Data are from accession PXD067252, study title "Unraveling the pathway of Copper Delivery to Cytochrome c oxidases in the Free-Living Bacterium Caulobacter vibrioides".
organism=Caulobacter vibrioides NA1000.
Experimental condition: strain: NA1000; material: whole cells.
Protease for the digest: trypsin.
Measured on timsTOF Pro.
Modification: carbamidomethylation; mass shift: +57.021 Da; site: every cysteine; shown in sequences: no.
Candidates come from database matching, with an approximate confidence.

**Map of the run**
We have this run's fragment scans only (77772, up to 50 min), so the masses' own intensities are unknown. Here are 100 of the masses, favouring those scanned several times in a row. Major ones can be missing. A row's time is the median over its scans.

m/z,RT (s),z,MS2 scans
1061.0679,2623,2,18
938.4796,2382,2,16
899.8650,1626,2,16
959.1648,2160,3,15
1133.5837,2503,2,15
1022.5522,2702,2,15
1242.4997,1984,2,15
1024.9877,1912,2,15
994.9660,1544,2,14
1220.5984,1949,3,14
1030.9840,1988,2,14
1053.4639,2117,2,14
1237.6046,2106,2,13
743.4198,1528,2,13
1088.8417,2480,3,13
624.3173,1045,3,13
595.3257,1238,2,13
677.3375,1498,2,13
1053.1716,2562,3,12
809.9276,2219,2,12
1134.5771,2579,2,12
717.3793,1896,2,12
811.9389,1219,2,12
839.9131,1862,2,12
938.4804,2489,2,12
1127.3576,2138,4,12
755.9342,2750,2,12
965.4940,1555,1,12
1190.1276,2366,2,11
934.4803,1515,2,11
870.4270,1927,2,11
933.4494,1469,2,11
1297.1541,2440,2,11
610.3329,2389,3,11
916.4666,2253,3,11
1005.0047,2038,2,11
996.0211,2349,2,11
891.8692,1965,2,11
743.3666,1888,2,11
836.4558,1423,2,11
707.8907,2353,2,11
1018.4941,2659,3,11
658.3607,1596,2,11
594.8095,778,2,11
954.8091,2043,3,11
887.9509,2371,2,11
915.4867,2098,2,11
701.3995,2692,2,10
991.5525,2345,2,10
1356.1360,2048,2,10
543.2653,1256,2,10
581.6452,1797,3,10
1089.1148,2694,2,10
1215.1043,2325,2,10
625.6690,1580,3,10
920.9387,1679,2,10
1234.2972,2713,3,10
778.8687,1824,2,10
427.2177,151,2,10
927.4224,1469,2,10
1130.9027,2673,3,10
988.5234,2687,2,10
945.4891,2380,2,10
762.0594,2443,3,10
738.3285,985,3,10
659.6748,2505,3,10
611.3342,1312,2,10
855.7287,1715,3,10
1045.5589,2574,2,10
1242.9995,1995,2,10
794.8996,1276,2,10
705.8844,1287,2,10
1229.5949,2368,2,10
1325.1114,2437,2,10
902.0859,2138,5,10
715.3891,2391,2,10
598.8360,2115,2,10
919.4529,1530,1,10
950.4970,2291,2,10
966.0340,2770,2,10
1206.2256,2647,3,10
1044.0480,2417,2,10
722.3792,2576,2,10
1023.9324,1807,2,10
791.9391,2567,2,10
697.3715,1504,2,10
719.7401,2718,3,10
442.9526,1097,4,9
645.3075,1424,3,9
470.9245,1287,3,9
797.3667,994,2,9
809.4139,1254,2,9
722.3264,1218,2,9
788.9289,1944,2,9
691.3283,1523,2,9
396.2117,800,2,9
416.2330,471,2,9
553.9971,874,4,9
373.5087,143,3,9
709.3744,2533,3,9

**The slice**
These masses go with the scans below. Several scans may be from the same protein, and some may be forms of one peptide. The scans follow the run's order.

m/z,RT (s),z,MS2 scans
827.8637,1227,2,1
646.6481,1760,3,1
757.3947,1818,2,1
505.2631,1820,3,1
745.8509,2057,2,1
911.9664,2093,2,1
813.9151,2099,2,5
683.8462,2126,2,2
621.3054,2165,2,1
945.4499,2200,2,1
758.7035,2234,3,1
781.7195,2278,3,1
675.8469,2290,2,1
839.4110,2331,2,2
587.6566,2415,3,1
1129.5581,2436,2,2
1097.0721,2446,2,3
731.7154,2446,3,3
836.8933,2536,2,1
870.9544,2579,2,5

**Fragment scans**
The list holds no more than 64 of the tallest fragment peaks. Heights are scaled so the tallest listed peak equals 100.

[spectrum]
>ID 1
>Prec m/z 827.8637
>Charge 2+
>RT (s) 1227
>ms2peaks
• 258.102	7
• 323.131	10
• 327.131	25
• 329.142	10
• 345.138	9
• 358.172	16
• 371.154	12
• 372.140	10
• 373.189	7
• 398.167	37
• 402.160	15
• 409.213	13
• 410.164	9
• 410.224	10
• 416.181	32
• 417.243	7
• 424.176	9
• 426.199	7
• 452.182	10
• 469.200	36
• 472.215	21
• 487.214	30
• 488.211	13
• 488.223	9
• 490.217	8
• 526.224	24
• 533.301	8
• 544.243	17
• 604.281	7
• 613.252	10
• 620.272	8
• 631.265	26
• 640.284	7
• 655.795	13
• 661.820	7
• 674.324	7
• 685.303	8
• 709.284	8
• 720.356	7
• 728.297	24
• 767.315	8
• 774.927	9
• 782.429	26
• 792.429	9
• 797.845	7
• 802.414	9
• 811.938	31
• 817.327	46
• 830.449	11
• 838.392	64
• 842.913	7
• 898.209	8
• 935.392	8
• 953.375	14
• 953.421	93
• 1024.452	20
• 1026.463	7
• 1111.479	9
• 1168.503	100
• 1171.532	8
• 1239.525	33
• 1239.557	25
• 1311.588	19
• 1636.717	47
Peptide call: ADGTAAGSADPTCAAYR
ID confidence: secure
Alternatives: none
Peaks accounted for:
1168.503  y11
953.421  y8
838.392  y7
817.327  b10
398.167  b5-H2O
469.200  b6-H2O
416.181  b5
487.214  b6
631.265  b8
1239.557  y12
327.131  b4-H2O
526.224  b7-H2O
1024.452  y9
544.243  b7
655.795  y13²⁺
409.213  y3
371.154  internal-SADP
613.252  b8-H2O
1111.479  y10
345.138  b4
935.392  y8-H2O
620.272  y12²⁺
640.284  y5

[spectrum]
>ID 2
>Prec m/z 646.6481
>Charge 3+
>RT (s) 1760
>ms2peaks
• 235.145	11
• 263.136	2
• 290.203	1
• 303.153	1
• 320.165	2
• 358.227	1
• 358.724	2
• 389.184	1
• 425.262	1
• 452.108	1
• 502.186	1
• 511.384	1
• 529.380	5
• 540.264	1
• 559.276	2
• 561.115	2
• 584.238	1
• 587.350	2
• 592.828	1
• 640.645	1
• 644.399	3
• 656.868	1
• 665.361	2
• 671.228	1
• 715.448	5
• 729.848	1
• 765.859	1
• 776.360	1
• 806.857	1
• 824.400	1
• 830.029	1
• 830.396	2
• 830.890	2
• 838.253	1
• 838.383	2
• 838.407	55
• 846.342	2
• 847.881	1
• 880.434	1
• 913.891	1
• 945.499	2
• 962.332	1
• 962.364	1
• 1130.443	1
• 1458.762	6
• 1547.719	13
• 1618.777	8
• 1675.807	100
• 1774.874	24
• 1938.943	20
Peptide call: YVGCELRDDDADLLRK
ID confidence: secure
Alternatives: none
Peaks accounted for:
1675.807  y14
838.407  y14²⁺
1774.874  y15
235.145  a2
1618.777  y13
1458.762  y12
529.380  y4
715.448  y6
644.399  y5
559.276  y14³⁺
945.499  y8
263.136  b2
320.165  b3
665.361  y11²⁺
358.227  y6²⁺
640.645  precursor-H2O³⁺
540.264  y13³⁺
502.186  internal-RDDD

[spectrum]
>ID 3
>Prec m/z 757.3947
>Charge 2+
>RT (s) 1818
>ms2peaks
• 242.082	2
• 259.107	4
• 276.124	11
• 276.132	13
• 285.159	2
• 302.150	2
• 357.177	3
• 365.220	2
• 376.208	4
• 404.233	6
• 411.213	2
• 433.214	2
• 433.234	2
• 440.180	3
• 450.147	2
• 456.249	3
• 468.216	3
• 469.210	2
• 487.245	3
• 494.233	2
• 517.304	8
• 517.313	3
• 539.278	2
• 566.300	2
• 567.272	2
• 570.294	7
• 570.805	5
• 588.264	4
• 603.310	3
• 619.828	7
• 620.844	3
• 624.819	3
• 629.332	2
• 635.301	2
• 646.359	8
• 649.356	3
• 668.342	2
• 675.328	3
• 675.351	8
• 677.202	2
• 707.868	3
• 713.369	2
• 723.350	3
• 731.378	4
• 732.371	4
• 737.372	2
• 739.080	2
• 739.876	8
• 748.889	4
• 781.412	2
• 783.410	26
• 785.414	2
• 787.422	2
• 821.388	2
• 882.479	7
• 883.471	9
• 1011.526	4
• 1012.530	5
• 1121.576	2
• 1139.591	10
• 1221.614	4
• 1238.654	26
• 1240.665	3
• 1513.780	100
Peptide call: FQVGAEVHELQTR
ID confidence: secure
Alternatives: none
Peaks accounted for:
1513.780  precursor
1238.654  y11
783.410  y6
276.132  b2
1139.591  y10
675.351  y12-NH3²⁺
646.359  y5
882.479  y7
570.294  y10²⁺
619.828  y11²⁺
1012.530  y8 13C
1221.614  b11-NH3
731.378  b7
259.107  b2-NH3
1011.526  y8
748.889  precursor-NH3²⁺
357.177  internal-VGAE
517.313  y4
433.234  y7-NH3²⁺
1121.576  y10-H2O
285.159  internal-QVG
629.332  y5-NH3
713.369  b7-H2O

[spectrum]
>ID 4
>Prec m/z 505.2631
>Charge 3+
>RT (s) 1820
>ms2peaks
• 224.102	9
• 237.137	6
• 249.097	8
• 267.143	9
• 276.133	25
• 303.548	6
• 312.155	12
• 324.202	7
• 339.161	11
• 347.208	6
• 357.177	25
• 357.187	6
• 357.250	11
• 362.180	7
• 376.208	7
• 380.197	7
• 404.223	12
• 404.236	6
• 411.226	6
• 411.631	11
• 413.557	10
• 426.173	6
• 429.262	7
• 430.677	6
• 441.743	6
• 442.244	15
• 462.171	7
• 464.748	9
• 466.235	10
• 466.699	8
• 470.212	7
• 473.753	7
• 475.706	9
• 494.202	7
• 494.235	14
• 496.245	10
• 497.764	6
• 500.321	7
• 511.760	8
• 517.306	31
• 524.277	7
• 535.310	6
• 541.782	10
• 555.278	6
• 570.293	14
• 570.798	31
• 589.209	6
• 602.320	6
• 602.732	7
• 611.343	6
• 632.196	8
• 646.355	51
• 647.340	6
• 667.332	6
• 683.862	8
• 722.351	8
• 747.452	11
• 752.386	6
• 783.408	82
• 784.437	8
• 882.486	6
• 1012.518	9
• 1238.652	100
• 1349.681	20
Same neutral mass as scan 3, at another charge and at about the same time. The peaks in common include that scan's b2, y4, y5, y6, y7, y10²⁺ and y11.
Peptide call: FQVGAEVHELQTR
ID confidence: secure
Alternatives: none
Peaks accounted for:
1238.652  y11
783.408  y6
646.355  y5
517.306  y4
357.177  internal-VGAE
276.133  b2
1349.681  y12-NH3
570.293  y10²⁺
404.223  y3
541.782  y9²⁺
683.862  y12²⁺
347.208  a3
357.187  b3-H2O
882.486  y7
441.743  y7²⁺

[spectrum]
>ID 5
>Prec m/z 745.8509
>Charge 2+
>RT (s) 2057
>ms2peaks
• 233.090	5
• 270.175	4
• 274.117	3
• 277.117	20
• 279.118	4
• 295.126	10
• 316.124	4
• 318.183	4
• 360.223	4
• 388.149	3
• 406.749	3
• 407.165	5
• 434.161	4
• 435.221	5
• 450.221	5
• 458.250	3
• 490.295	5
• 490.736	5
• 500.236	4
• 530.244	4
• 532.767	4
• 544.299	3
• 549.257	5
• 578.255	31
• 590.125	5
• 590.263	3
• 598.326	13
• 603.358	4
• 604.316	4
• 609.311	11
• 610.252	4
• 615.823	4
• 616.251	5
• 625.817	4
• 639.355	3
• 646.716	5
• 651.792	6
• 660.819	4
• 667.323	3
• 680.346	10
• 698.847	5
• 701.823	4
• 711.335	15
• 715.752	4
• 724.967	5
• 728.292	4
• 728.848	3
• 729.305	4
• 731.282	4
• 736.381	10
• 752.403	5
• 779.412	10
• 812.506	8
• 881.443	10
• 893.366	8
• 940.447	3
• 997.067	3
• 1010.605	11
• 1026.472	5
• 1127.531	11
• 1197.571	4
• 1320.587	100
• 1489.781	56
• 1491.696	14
Peptide call: VAPSSRPGEWEEF
ID confidence: probable
Alternatives: none
Peaks accounted for:
1320.587  y11
277.117  y2-H2O
598.326  b6
295.126  y2
881.443  b9
893.366  y7
651.792  y11-H2O²⁺
752.403  b8
610.252  y4
728.292  internal-PGEWEE

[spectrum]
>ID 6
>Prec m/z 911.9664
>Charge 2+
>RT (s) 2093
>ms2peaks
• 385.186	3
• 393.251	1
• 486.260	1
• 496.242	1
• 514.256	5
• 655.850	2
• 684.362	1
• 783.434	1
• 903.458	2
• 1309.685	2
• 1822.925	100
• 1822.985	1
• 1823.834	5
Peptide call: PTSVEPGDKEVSGFVFK
ID confidence: probable
Alternatives: none
Peaks accounted for:
1822.925  precursor
514.256  b5
1309.685  y12
903.458  precursor-NH3²⁺
393.251  y3
486.260  a5
496.242  b5-H2O
684.362  y6
783.434  y7

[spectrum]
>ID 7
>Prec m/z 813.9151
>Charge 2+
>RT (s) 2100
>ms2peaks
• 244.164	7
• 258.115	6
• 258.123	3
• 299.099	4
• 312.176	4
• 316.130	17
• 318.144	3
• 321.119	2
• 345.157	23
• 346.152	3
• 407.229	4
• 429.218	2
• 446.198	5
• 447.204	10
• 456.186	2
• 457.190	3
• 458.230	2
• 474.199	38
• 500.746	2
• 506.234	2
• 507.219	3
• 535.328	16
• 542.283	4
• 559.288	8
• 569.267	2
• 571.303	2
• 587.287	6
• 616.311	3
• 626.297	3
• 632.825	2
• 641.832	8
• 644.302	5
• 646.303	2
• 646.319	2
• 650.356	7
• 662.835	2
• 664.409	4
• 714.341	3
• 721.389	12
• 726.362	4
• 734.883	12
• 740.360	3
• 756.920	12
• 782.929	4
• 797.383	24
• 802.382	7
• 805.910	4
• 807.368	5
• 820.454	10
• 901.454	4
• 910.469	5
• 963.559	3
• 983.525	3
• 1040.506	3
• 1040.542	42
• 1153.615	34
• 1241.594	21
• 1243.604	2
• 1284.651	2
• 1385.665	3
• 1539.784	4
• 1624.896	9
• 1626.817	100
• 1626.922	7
Peptide call: SAWEIGYVADKYPK
ID confidence: secure
Alternatives: none
Peaks accounted for:
1626.817  precursor
1040.542  y9
474.199  b4
1153.615  y10
345.157  b3
316.130  internal-WE
535.328  y4
721.389  y6
734.883  y12²⁺
820.454  y7
641.832  y11²⁺
559.288  a5
244.164  y2
650.356  y5
587.287  b5
644.302  b6
807.368  b7
726.362  y12-NH3²⁺
1539.784  y13
407.229  y3
258.123  internal-AW
616.311  a6
983.525  y8
626.297  b6-H2O
456.186  b4-H2O
569.267  b5-H2O
632.825  y11-H2O²⁺

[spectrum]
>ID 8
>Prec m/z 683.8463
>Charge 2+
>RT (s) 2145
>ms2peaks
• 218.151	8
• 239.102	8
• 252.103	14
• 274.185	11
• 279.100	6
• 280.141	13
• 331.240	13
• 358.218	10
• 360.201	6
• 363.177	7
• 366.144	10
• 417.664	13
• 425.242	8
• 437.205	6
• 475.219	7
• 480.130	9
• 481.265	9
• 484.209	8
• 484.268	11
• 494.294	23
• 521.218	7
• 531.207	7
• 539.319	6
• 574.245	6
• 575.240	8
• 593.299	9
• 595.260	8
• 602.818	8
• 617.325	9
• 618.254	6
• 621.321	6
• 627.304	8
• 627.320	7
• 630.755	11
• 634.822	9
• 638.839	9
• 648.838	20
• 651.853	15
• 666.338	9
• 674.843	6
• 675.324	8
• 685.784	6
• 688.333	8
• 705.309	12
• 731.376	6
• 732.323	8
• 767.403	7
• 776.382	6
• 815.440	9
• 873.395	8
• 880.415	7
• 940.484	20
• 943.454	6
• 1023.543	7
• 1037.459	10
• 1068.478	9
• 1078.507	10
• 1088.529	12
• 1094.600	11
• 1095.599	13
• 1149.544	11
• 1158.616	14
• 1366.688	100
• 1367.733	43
Peptide call: AHAFM[Oxidation]ALDYLAK
ID confidence: secure
Alternatives: none
Peaks accounted for:
1366.688  precursor
494.294  y4
940.484  y8
651.853  precursor-CH4SO²⁺
280.141  b3
331.240  y3
1149.544  b10
218.151  y2
675.324  precursor-NH3²⁺
873.395  b8
574.245  b5
674.843  precursor-H2O²⁺
437.205  b8²⁺

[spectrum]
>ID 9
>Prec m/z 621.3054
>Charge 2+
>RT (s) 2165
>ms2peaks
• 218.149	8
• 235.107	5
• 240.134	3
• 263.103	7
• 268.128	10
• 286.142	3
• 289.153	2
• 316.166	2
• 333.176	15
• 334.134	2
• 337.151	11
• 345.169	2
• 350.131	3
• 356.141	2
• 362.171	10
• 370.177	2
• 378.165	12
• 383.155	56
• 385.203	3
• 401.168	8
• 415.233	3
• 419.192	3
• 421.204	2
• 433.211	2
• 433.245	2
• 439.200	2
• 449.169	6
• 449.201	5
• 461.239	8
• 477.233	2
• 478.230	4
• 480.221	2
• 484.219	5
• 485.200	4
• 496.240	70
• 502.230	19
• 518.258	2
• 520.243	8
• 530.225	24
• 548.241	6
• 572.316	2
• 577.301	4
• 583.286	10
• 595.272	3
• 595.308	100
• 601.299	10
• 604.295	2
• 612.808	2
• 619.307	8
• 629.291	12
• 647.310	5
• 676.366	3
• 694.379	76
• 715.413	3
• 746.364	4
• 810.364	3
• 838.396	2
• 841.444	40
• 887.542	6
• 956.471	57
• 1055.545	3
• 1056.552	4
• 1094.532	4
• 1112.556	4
Peptide call: EGVDFVVYDAK
ID confidence: secure
Alternatives: none
Peaks accounted for:
595.308  y5
694.379  y6
496.240  y4
956.471  y8
383.155  b4-H2O
841.444  y7
530.225  b5-H2O
333.176  y3
378.165  internal-VYD
629.291  b6-H2O
268.128  b3-H2O
362.171  internal-VDF
461.239  internal-VDFV
520.243  a5
218.149  y2
401.168  b4
619.307  a6
263.103  internal-DF
548.241  b5
449.201  internal-VYDA
235.107  internal-DF-CO
647.310  b6
478.230  y4-H2O
1094.532  y10-H2O
746.364  b7
577.301  y5-H2O
1112.556  y10
1056.552  y9 13C
286.142  b3
676.366  y6-H2O
1055.545  y9
419.192  internal-GVDF
477.233  internal-VVYD
289.153  y5-H2O²⁺

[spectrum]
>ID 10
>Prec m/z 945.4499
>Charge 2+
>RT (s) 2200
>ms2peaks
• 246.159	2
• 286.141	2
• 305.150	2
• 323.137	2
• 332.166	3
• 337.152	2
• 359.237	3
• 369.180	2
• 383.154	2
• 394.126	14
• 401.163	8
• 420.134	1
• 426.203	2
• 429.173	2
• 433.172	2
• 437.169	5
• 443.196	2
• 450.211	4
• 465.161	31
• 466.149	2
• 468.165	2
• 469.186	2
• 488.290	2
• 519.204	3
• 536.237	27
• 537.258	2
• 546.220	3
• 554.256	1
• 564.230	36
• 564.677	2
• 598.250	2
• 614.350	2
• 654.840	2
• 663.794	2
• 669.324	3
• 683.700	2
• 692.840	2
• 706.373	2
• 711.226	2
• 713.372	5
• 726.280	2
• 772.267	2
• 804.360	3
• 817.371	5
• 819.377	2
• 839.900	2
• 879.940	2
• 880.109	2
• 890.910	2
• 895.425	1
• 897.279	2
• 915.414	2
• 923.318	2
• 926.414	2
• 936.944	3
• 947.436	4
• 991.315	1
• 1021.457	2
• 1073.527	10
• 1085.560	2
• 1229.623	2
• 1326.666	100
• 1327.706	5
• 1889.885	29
Peptide call: YDDAVPGVDGGDEIGAIAR
ID confidence: probable
Alternatives: none
Peaks accounted for:
1326.666  y14
564.230  b5
465.161  b4
1889.885  precursor
536.237  a5
394.126  b3
1073.527  y11
817.371  b8
713.372  y15²⁺
437.169  a4
359.237  y3
936.944  precursor-NH3²⁺
546.220  b5-H2O
537.258  y11²⁺
654.840  y14-H2O²⁺
369.180  internal-PGVD
246.159  y2
286.141  internal-DAV
1229.623  y13

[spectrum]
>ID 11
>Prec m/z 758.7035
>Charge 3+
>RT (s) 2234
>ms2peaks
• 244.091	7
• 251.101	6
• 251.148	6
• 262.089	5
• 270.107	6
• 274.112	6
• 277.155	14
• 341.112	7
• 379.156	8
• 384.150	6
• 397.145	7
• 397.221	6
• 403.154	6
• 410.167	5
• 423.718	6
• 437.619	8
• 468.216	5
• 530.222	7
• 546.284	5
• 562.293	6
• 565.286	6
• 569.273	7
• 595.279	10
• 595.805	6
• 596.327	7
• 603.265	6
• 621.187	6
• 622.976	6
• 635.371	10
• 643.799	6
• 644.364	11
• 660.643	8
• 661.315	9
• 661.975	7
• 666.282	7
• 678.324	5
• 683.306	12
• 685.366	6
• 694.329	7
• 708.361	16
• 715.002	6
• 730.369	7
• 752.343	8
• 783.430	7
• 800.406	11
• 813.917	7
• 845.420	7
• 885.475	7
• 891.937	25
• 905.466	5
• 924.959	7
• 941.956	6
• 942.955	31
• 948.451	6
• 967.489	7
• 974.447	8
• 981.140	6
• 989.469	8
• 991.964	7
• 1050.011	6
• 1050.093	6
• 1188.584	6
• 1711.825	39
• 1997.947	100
Peptide call: LYNTASSSYVTLEHLSDM[Oxidation]VK
ID confidence: probable
Alternatives: none
Peaks accounted for:
1997.947  y18
1711.825  y15
891.937  y16²⁺
708.361  y6
277.155  b2
644.364  y6-CH4SO
595.279  y5
845.420  y7
1188.584  y10

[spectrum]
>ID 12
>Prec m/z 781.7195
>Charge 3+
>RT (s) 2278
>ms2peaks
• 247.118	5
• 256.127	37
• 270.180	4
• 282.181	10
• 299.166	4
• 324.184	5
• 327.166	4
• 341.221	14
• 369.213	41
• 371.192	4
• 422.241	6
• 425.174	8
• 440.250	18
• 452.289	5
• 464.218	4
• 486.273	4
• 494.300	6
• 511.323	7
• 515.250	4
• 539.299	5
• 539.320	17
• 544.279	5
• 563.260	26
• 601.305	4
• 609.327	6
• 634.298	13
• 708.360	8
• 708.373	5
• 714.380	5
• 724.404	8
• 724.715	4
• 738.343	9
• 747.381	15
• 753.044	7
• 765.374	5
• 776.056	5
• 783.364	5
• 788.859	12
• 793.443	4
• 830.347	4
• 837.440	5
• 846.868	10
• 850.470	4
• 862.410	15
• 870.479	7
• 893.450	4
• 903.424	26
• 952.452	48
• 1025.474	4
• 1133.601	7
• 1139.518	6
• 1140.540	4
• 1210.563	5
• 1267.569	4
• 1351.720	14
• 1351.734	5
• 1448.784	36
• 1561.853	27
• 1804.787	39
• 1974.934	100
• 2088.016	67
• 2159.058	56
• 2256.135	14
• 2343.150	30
Peptide call: SPALAVIDTHAGAGGYDLAGEMAR
ID confidence: secure
Alternatives: none
Peaks accounted for:
1974.934  y20
2088.016  y21
2159.058  y22
952.452  y19²⁺
369.213  b4
256.127  b3
2343.150  precursor
563.260  y5
440.250  b5
539.320  b6
747.381  y7
862.410  y8
341.221  a4
634.298  y6
788.859  y16²⁺
282.181  internal-PAL
738.343  y15²⁺
1133.601  b12
511.323  a6
1139.518  y11
422.241  b5-H2O
1210.563  y12
452.289  internal-PALAV
1025.474  y9
1267.569  y13
371.192  internal-LAGE
850.470  b9-H2O

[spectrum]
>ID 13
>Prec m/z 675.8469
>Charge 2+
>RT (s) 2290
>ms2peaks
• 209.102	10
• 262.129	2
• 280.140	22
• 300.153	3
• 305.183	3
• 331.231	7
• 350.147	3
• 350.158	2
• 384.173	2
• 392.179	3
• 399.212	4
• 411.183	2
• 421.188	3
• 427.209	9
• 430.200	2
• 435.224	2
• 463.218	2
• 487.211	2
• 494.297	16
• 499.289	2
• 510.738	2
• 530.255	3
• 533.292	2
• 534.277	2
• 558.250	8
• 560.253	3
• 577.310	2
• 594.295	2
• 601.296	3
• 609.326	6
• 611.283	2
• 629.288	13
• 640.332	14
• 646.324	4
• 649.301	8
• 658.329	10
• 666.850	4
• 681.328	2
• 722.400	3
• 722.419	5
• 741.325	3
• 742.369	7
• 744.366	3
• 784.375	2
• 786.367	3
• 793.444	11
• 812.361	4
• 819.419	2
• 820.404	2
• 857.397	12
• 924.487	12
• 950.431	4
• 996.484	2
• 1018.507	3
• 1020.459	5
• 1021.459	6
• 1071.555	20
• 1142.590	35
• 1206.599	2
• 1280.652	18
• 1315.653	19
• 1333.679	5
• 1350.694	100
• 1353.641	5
Against scan 8, the neutral mass is about 16.00 Da lighter. Shared peaks include that scan's b3, y3 and y4. Shifted by that mass: scan 8's b5 to 558.250, b8 to 857.397, y8 to 924.487.
Peptide call: AHAFMALDYLAK
ID confidence: secure
Alternatives: none
Peaks accounted for:
1350.694  precursor
1142.590  y10
280.140  b3
1071.555  y9
494.297  y4
640.332  y11²⁺
629.288  b6
857.397  b8
924.487  y8
793.444  y7
209.102  b2
427.209  b4
558.250  b5
742.369  b7
331.231  y3
609.326  y5
1020.459  b9
666.850  precursor-H2O²⁺
399.212  a4
392.179  internal-LDY
601.296  a6
722.400  y6
530.255  a5
300.153  internal-ALD
421.188  internal-AFMA
463.218  internal-ALDY
262.129  b3-H2O
487.211  internal-HAFM
611.283  b6-H2O
510.738  b9²⁺

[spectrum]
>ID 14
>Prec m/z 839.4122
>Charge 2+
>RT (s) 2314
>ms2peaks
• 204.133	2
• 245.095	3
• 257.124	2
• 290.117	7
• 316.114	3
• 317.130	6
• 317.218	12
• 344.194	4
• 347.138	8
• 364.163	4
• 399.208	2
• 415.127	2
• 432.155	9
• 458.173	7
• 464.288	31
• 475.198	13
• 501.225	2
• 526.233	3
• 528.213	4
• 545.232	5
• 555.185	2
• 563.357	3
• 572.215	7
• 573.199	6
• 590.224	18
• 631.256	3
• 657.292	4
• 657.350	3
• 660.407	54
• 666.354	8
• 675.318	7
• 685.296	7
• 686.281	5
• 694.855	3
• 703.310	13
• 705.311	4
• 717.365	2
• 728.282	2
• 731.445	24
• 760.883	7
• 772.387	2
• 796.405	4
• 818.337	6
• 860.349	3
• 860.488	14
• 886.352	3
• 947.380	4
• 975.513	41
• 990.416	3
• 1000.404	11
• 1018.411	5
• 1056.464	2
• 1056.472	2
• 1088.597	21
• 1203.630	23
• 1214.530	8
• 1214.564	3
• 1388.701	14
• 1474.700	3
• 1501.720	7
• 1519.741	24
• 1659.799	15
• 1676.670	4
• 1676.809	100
Peptide call: SAMGQDIDEAPVFLGK
ID confidence: secure
Alternatives: none
Peaks accounted for:
660.407  y6
975.513  y9
464.288  y4
1519.741  y14
731.445  y7
1203.630  y11
1088.597  y10
590.224  b6
1388.701  y13
860.488  y8
703.310  b7
475.198  b5
317.218  y3
1000.404  b10-H2O
432.155  internal-MGQD
666.354  y12²⁺
1214.530  b12
347.138  b4
572.215  b6-H2O
458.173  b5-NH3
1501.720  y14-H2O
685.296  b7-H2O
675.318  a7
290.117  b3
317.130  internal-MGQ
818.337  b8
573.199  b6-NH3
686.281  b7-NH3
1018.411  b10
947.380  b9
694.855  y13²⁺
1474.700  b14
316.114  internal-DEA
990.416  a10
563.357  y5
657.350  y12-H2O²⁺
204.133  y2

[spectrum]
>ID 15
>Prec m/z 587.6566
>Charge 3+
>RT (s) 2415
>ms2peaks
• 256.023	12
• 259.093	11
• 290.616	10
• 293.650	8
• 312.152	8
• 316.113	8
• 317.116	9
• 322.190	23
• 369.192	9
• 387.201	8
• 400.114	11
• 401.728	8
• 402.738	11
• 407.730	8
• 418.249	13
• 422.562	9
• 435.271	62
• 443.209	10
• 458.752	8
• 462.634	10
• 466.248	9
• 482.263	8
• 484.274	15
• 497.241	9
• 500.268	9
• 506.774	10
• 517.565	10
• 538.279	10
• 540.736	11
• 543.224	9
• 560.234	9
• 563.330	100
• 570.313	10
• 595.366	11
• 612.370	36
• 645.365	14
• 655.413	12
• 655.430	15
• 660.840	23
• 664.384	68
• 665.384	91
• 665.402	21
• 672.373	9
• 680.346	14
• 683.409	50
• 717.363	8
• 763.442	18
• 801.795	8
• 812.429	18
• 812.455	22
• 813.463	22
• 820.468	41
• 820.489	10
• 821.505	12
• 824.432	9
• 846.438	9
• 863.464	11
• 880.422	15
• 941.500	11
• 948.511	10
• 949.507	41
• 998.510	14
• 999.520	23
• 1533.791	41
Peptide call: KALEGLAEEGVTQLFR
ID confidence: secure
Alternatives: none
Peaks accounted for:
563.330  y4
664.384  y5
435.271  y3
683.409  b7
820.468  y7
949.507  y8
612.370  b6
322.190  y2
813.463  b8 13C
812.455  b8
665.402  b7-H2O
763.442  y6
998.510  b10
418.249  y3-NH3
655.413  a7
941.500  b9
259.093  internal-EE
466.248  y8-H2O²⁺
316.113  internal-EEG
401.728  y7-H2O²⁺
482.263  b5-NH3

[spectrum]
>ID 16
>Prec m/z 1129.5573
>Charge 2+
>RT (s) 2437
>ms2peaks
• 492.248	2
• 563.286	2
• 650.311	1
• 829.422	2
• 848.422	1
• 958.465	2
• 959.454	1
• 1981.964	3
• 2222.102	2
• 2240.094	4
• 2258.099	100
Peptide call: LYNTASSSYVTLEHLSDMVK
ID confidence: probable
Alternatives: none
Peaks accounted for:
2258.099  precursor
1981.964  y18
563.286  b5
492.248  b4
958.465  y8
829.422  y7
848.422  y15²⁺
650.311  b6

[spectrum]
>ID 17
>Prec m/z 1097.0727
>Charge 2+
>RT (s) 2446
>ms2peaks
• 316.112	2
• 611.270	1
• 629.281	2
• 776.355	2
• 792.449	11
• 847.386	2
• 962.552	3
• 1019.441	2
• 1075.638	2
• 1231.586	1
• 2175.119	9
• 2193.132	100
Peptide call: ELAEDAFAGDVIGIPNHGVLR
ID confidence: probable
Alternatives: none
Peaks accounted for:
2193.132  precursor
792.449  y7
962.552  y9
776.355  b7
629.281  b6
847.386  b8
1075.638  y10
1019.441  b10
611.270  b6-H2O
1231.586  b12

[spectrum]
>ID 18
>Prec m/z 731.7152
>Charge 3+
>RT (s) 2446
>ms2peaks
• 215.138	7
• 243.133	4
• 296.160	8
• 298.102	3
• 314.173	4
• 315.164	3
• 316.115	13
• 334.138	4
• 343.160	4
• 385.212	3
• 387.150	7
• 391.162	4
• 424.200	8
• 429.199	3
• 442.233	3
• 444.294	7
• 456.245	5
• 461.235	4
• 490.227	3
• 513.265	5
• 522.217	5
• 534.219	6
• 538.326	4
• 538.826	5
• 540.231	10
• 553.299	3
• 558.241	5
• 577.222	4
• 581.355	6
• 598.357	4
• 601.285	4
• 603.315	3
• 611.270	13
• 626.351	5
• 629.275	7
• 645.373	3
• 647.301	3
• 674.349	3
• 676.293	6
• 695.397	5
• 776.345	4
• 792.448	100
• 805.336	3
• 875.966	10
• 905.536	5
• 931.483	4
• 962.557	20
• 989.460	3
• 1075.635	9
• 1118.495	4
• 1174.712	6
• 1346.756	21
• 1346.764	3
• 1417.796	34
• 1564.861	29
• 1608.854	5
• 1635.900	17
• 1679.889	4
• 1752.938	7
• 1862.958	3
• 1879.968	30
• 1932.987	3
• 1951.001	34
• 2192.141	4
The same neutral mass as scan 17, in a different charge state and at about the same time. The peaks in common include scan 17's b6, b7, y7, y9 and y10.
Peptide call: ELAEDAFAGDVIGIPNHGVLR
ID confidence: secure
Alternatives: none
Peaks accounted for:
792.448  y7
1417.796  y14
1951.001  y19
1879.968  y18
1564.861  y15
1346.756  y13
962.557  y9
1635.900  y16
316.115  internal-AED
611.270  b6-H2O
540.231  b5-H2O
875.966  y17²⁺
1075.635  y10
296.160  b3-H2O
444.294  y4
629.275  b6
387.150  internal-AEDA
215.138  a2
581.355  y5
1174.712  y11
558.241  b5
695.397  y6
905.536  y8
243.133  b2
601.285  a6
334.138  internal-DAF
1118.495  b11
538.326  y10²⁺
391.162  internal-FAGD
776.345  b7
314.173  b3
343.160  internal-AGDV
931.483  y18-H2O²⁺
645.373  y12²⁺
298.102  internal-AED-H2O
1932.987  y19-H2O
429.199  internal-LAED
1862.958  y18-NH3

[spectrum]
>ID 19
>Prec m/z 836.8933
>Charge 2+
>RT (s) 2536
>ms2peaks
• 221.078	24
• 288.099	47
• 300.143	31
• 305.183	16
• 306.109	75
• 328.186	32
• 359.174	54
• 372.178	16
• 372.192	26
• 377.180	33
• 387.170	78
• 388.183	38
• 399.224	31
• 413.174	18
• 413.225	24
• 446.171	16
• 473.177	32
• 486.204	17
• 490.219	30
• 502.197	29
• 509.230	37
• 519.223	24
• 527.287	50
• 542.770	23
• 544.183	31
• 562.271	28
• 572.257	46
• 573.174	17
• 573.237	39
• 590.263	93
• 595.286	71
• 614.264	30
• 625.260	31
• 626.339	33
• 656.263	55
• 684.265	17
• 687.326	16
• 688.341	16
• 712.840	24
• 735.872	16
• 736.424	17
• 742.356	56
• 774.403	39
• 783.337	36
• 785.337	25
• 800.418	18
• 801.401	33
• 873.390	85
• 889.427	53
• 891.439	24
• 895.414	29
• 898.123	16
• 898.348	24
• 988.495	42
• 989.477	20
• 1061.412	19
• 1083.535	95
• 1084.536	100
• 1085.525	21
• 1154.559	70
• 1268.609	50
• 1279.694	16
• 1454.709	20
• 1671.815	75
Peptide call: AM[Oxidation]SVNAPIMFFASDR
ID confidence: secure
Alternatives: none
Peaks accounted for:
1084.536  y9 13C
1083.535  y9
590.263  b6
873.390  y7
387.170  b4-H2O
306.109  b3
595.286  y5
1154.559  y10
742.356  y6
359.174  y3-H2O
1268.609  y11
288.099  b3-H2O
572.257  b6-H2O
573.237  b6-NH3
377.180  y3
502.197  b5-NH3
413.225  internal-APIM
519.223  b5
1454.709  y13
687.326  b7
Probably mixed in: DLVAQVLPAMGEGGVIVDHTTTSAK [z=3] - y3 305.183, b3 328.186, b4 399.224, b5 527.287

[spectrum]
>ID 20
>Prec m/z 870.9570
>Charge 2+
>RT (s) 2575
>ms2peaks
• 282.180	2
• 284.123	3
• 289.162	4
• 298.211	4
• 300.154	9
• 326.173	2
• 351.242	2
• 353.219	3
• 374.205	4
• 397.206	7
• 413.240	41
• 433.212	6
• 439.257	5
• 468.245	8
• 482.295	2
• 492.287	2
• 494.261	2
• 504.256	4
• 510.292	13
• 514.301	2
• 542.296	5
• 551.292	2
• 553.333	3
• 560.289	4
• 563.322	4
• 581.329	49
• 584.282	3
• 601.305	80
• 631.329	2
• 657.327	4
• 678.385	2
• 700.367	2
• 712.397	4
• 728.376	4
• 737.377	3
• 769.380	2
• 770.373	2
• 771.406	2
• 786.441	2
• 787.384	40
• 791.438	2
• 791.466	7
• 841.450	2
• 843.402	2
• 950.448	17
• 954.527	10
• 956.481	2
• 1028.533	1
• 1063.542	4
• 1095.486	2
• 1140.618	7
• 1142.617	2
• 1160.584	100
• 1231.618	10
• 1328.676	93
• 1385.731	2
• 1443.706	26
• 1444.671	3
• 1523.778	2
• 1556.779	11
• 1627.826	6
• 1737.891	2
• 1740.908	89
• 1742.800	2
Peptide call: LALDPAPLYWPAGSGGR
ID confidence: secure
Alternatives: none
Peaks accounted for:
1160.584  y11
1328.676  y13
1740.908  precursor
601.305  y7
581.329  b6
413.240  b4
787.384  y8
1443.706  y14
950.448  y9
510.292  b5
1556.779  y15
954.527  b9
1231.618  y12
300.154  internal-ALD
791.466  b8
397.206  internal-ALDP
1140.618  b10
433.212  y5
1627.826  y16
542.296  internal-PAPLY
374.205  internal-PLY
298.211  b3
1063.542  y10
560.289  internal-PLYW
728.376  internal-PAPLYW
563.322  b6-H2O
504.256  y6
289.162  y3
553.333  a6
284.123  internal-DPA
584.282  y7-NH3
282.180  internal-APL
326.173  internal-LDP
769.380  y8-H2O
678.385  b7
482.295  a5
492.287  b5-H2O

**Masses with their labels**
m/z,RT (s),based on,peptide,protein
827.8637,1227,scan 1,ADGTAAGSADPTCAAYR,OAR protein (A0A0H3C5J4)
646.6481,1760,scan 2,YVGCELRDDDADLLRK,rlmJ
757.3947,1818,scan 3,FQVGAEVHELQTR,Methyl-accepting chemotaxis protein (A0A0H3CBW6)
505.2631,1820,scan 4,FQVGAEVHELQTR,Methyl-accepting chemotaxis protein (A0A0H3CBW6)
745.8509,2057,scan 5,VAPSSRPGEWEEF,Methyl-accepting chemotaxis protein (A0A0H3CBW6)
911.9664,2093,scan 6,PTSVEPGDKEVSGFVFK,prfC
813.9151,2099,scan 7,SAWEIGYVADKYPK,prfC
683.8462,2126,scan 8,AHAFM[Oxidation]ALDYLAK,N-acyl-L-amino acid amidohydrolase (A0A0H3C9C6)
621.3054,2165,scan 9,EGVDFVVYDAK,Methyl-accepting chemotaxis protein (A0A0H3C4X3)
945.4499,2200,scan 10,YDDAVPGVDGGDEIGAIAR,Methyl-accepting chemotaxis protein (A0A0H3CBW6)
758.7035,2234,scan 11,LYNTASSSYVTLEHLSDM[Oxidation]VK,Methyl-accepting chemotaxis protein (A0A0H3C4X3)
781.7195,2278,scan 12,SPALAVIDTHAGAGGYDLAGEMAR,rlmJ
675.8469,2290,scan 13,AHAFMALDYLAK,N-acyl-L-amino acid amidohydrolase (A0A0H3C9C6)
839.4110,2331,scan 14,SAMGQDIDEAPVFLGK,prfC
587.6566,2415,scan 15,KALEGLAEEGVTQLFR,prfC
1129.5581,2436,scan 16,LYNTASSSYVTLEHLSDMVK,Methyl-accepting chemotaxis protein (A0A0H3C4X3)
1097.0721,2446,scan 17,ELAEDAFAGDVIGIPNHGVLR,prfC
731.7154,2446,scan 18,ELAEDAFAGDVIGIPNHGVLR,prfC
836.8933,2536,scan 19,AM[Oxidation]SVNAPIMFFASDR,prfC
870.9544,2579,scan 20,LALDPAPLYWPAGSGGR,prfC

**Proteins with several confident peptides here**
- Scans 2 and 12: 2 peptides of Ribosomal RNA large subunit methyltransferase J (rlmJ, A0A0H3C6L3). These scans cover residues 32-55 and 113-128 of its 273 residues.
- Scans 3, 4, 5 and 10: 3 peptides of Methyl-accepting chemotaxis protein (CCNA_02364, A0A0H3CBW6). These scans cover residues 364-382, 724-736 and 769-781 of its 781 residues.
- Scans 6, 7, 14, 15, 17, 18, 19 and 20: 7 peptides of Peptide chain release factor 3 (prfC, A0A0H3C769). These scans cover residues 161-177, 291-307, 344-379, 419-434 and 495-524 of its 534 residues.
- Scans 9, 11 and 16: 2 peptides of Methyl-accepting chemotaxis protein (CCNA_00543, A0A0H3C4X3). These scans cover residues 32-62 of its 216 residues.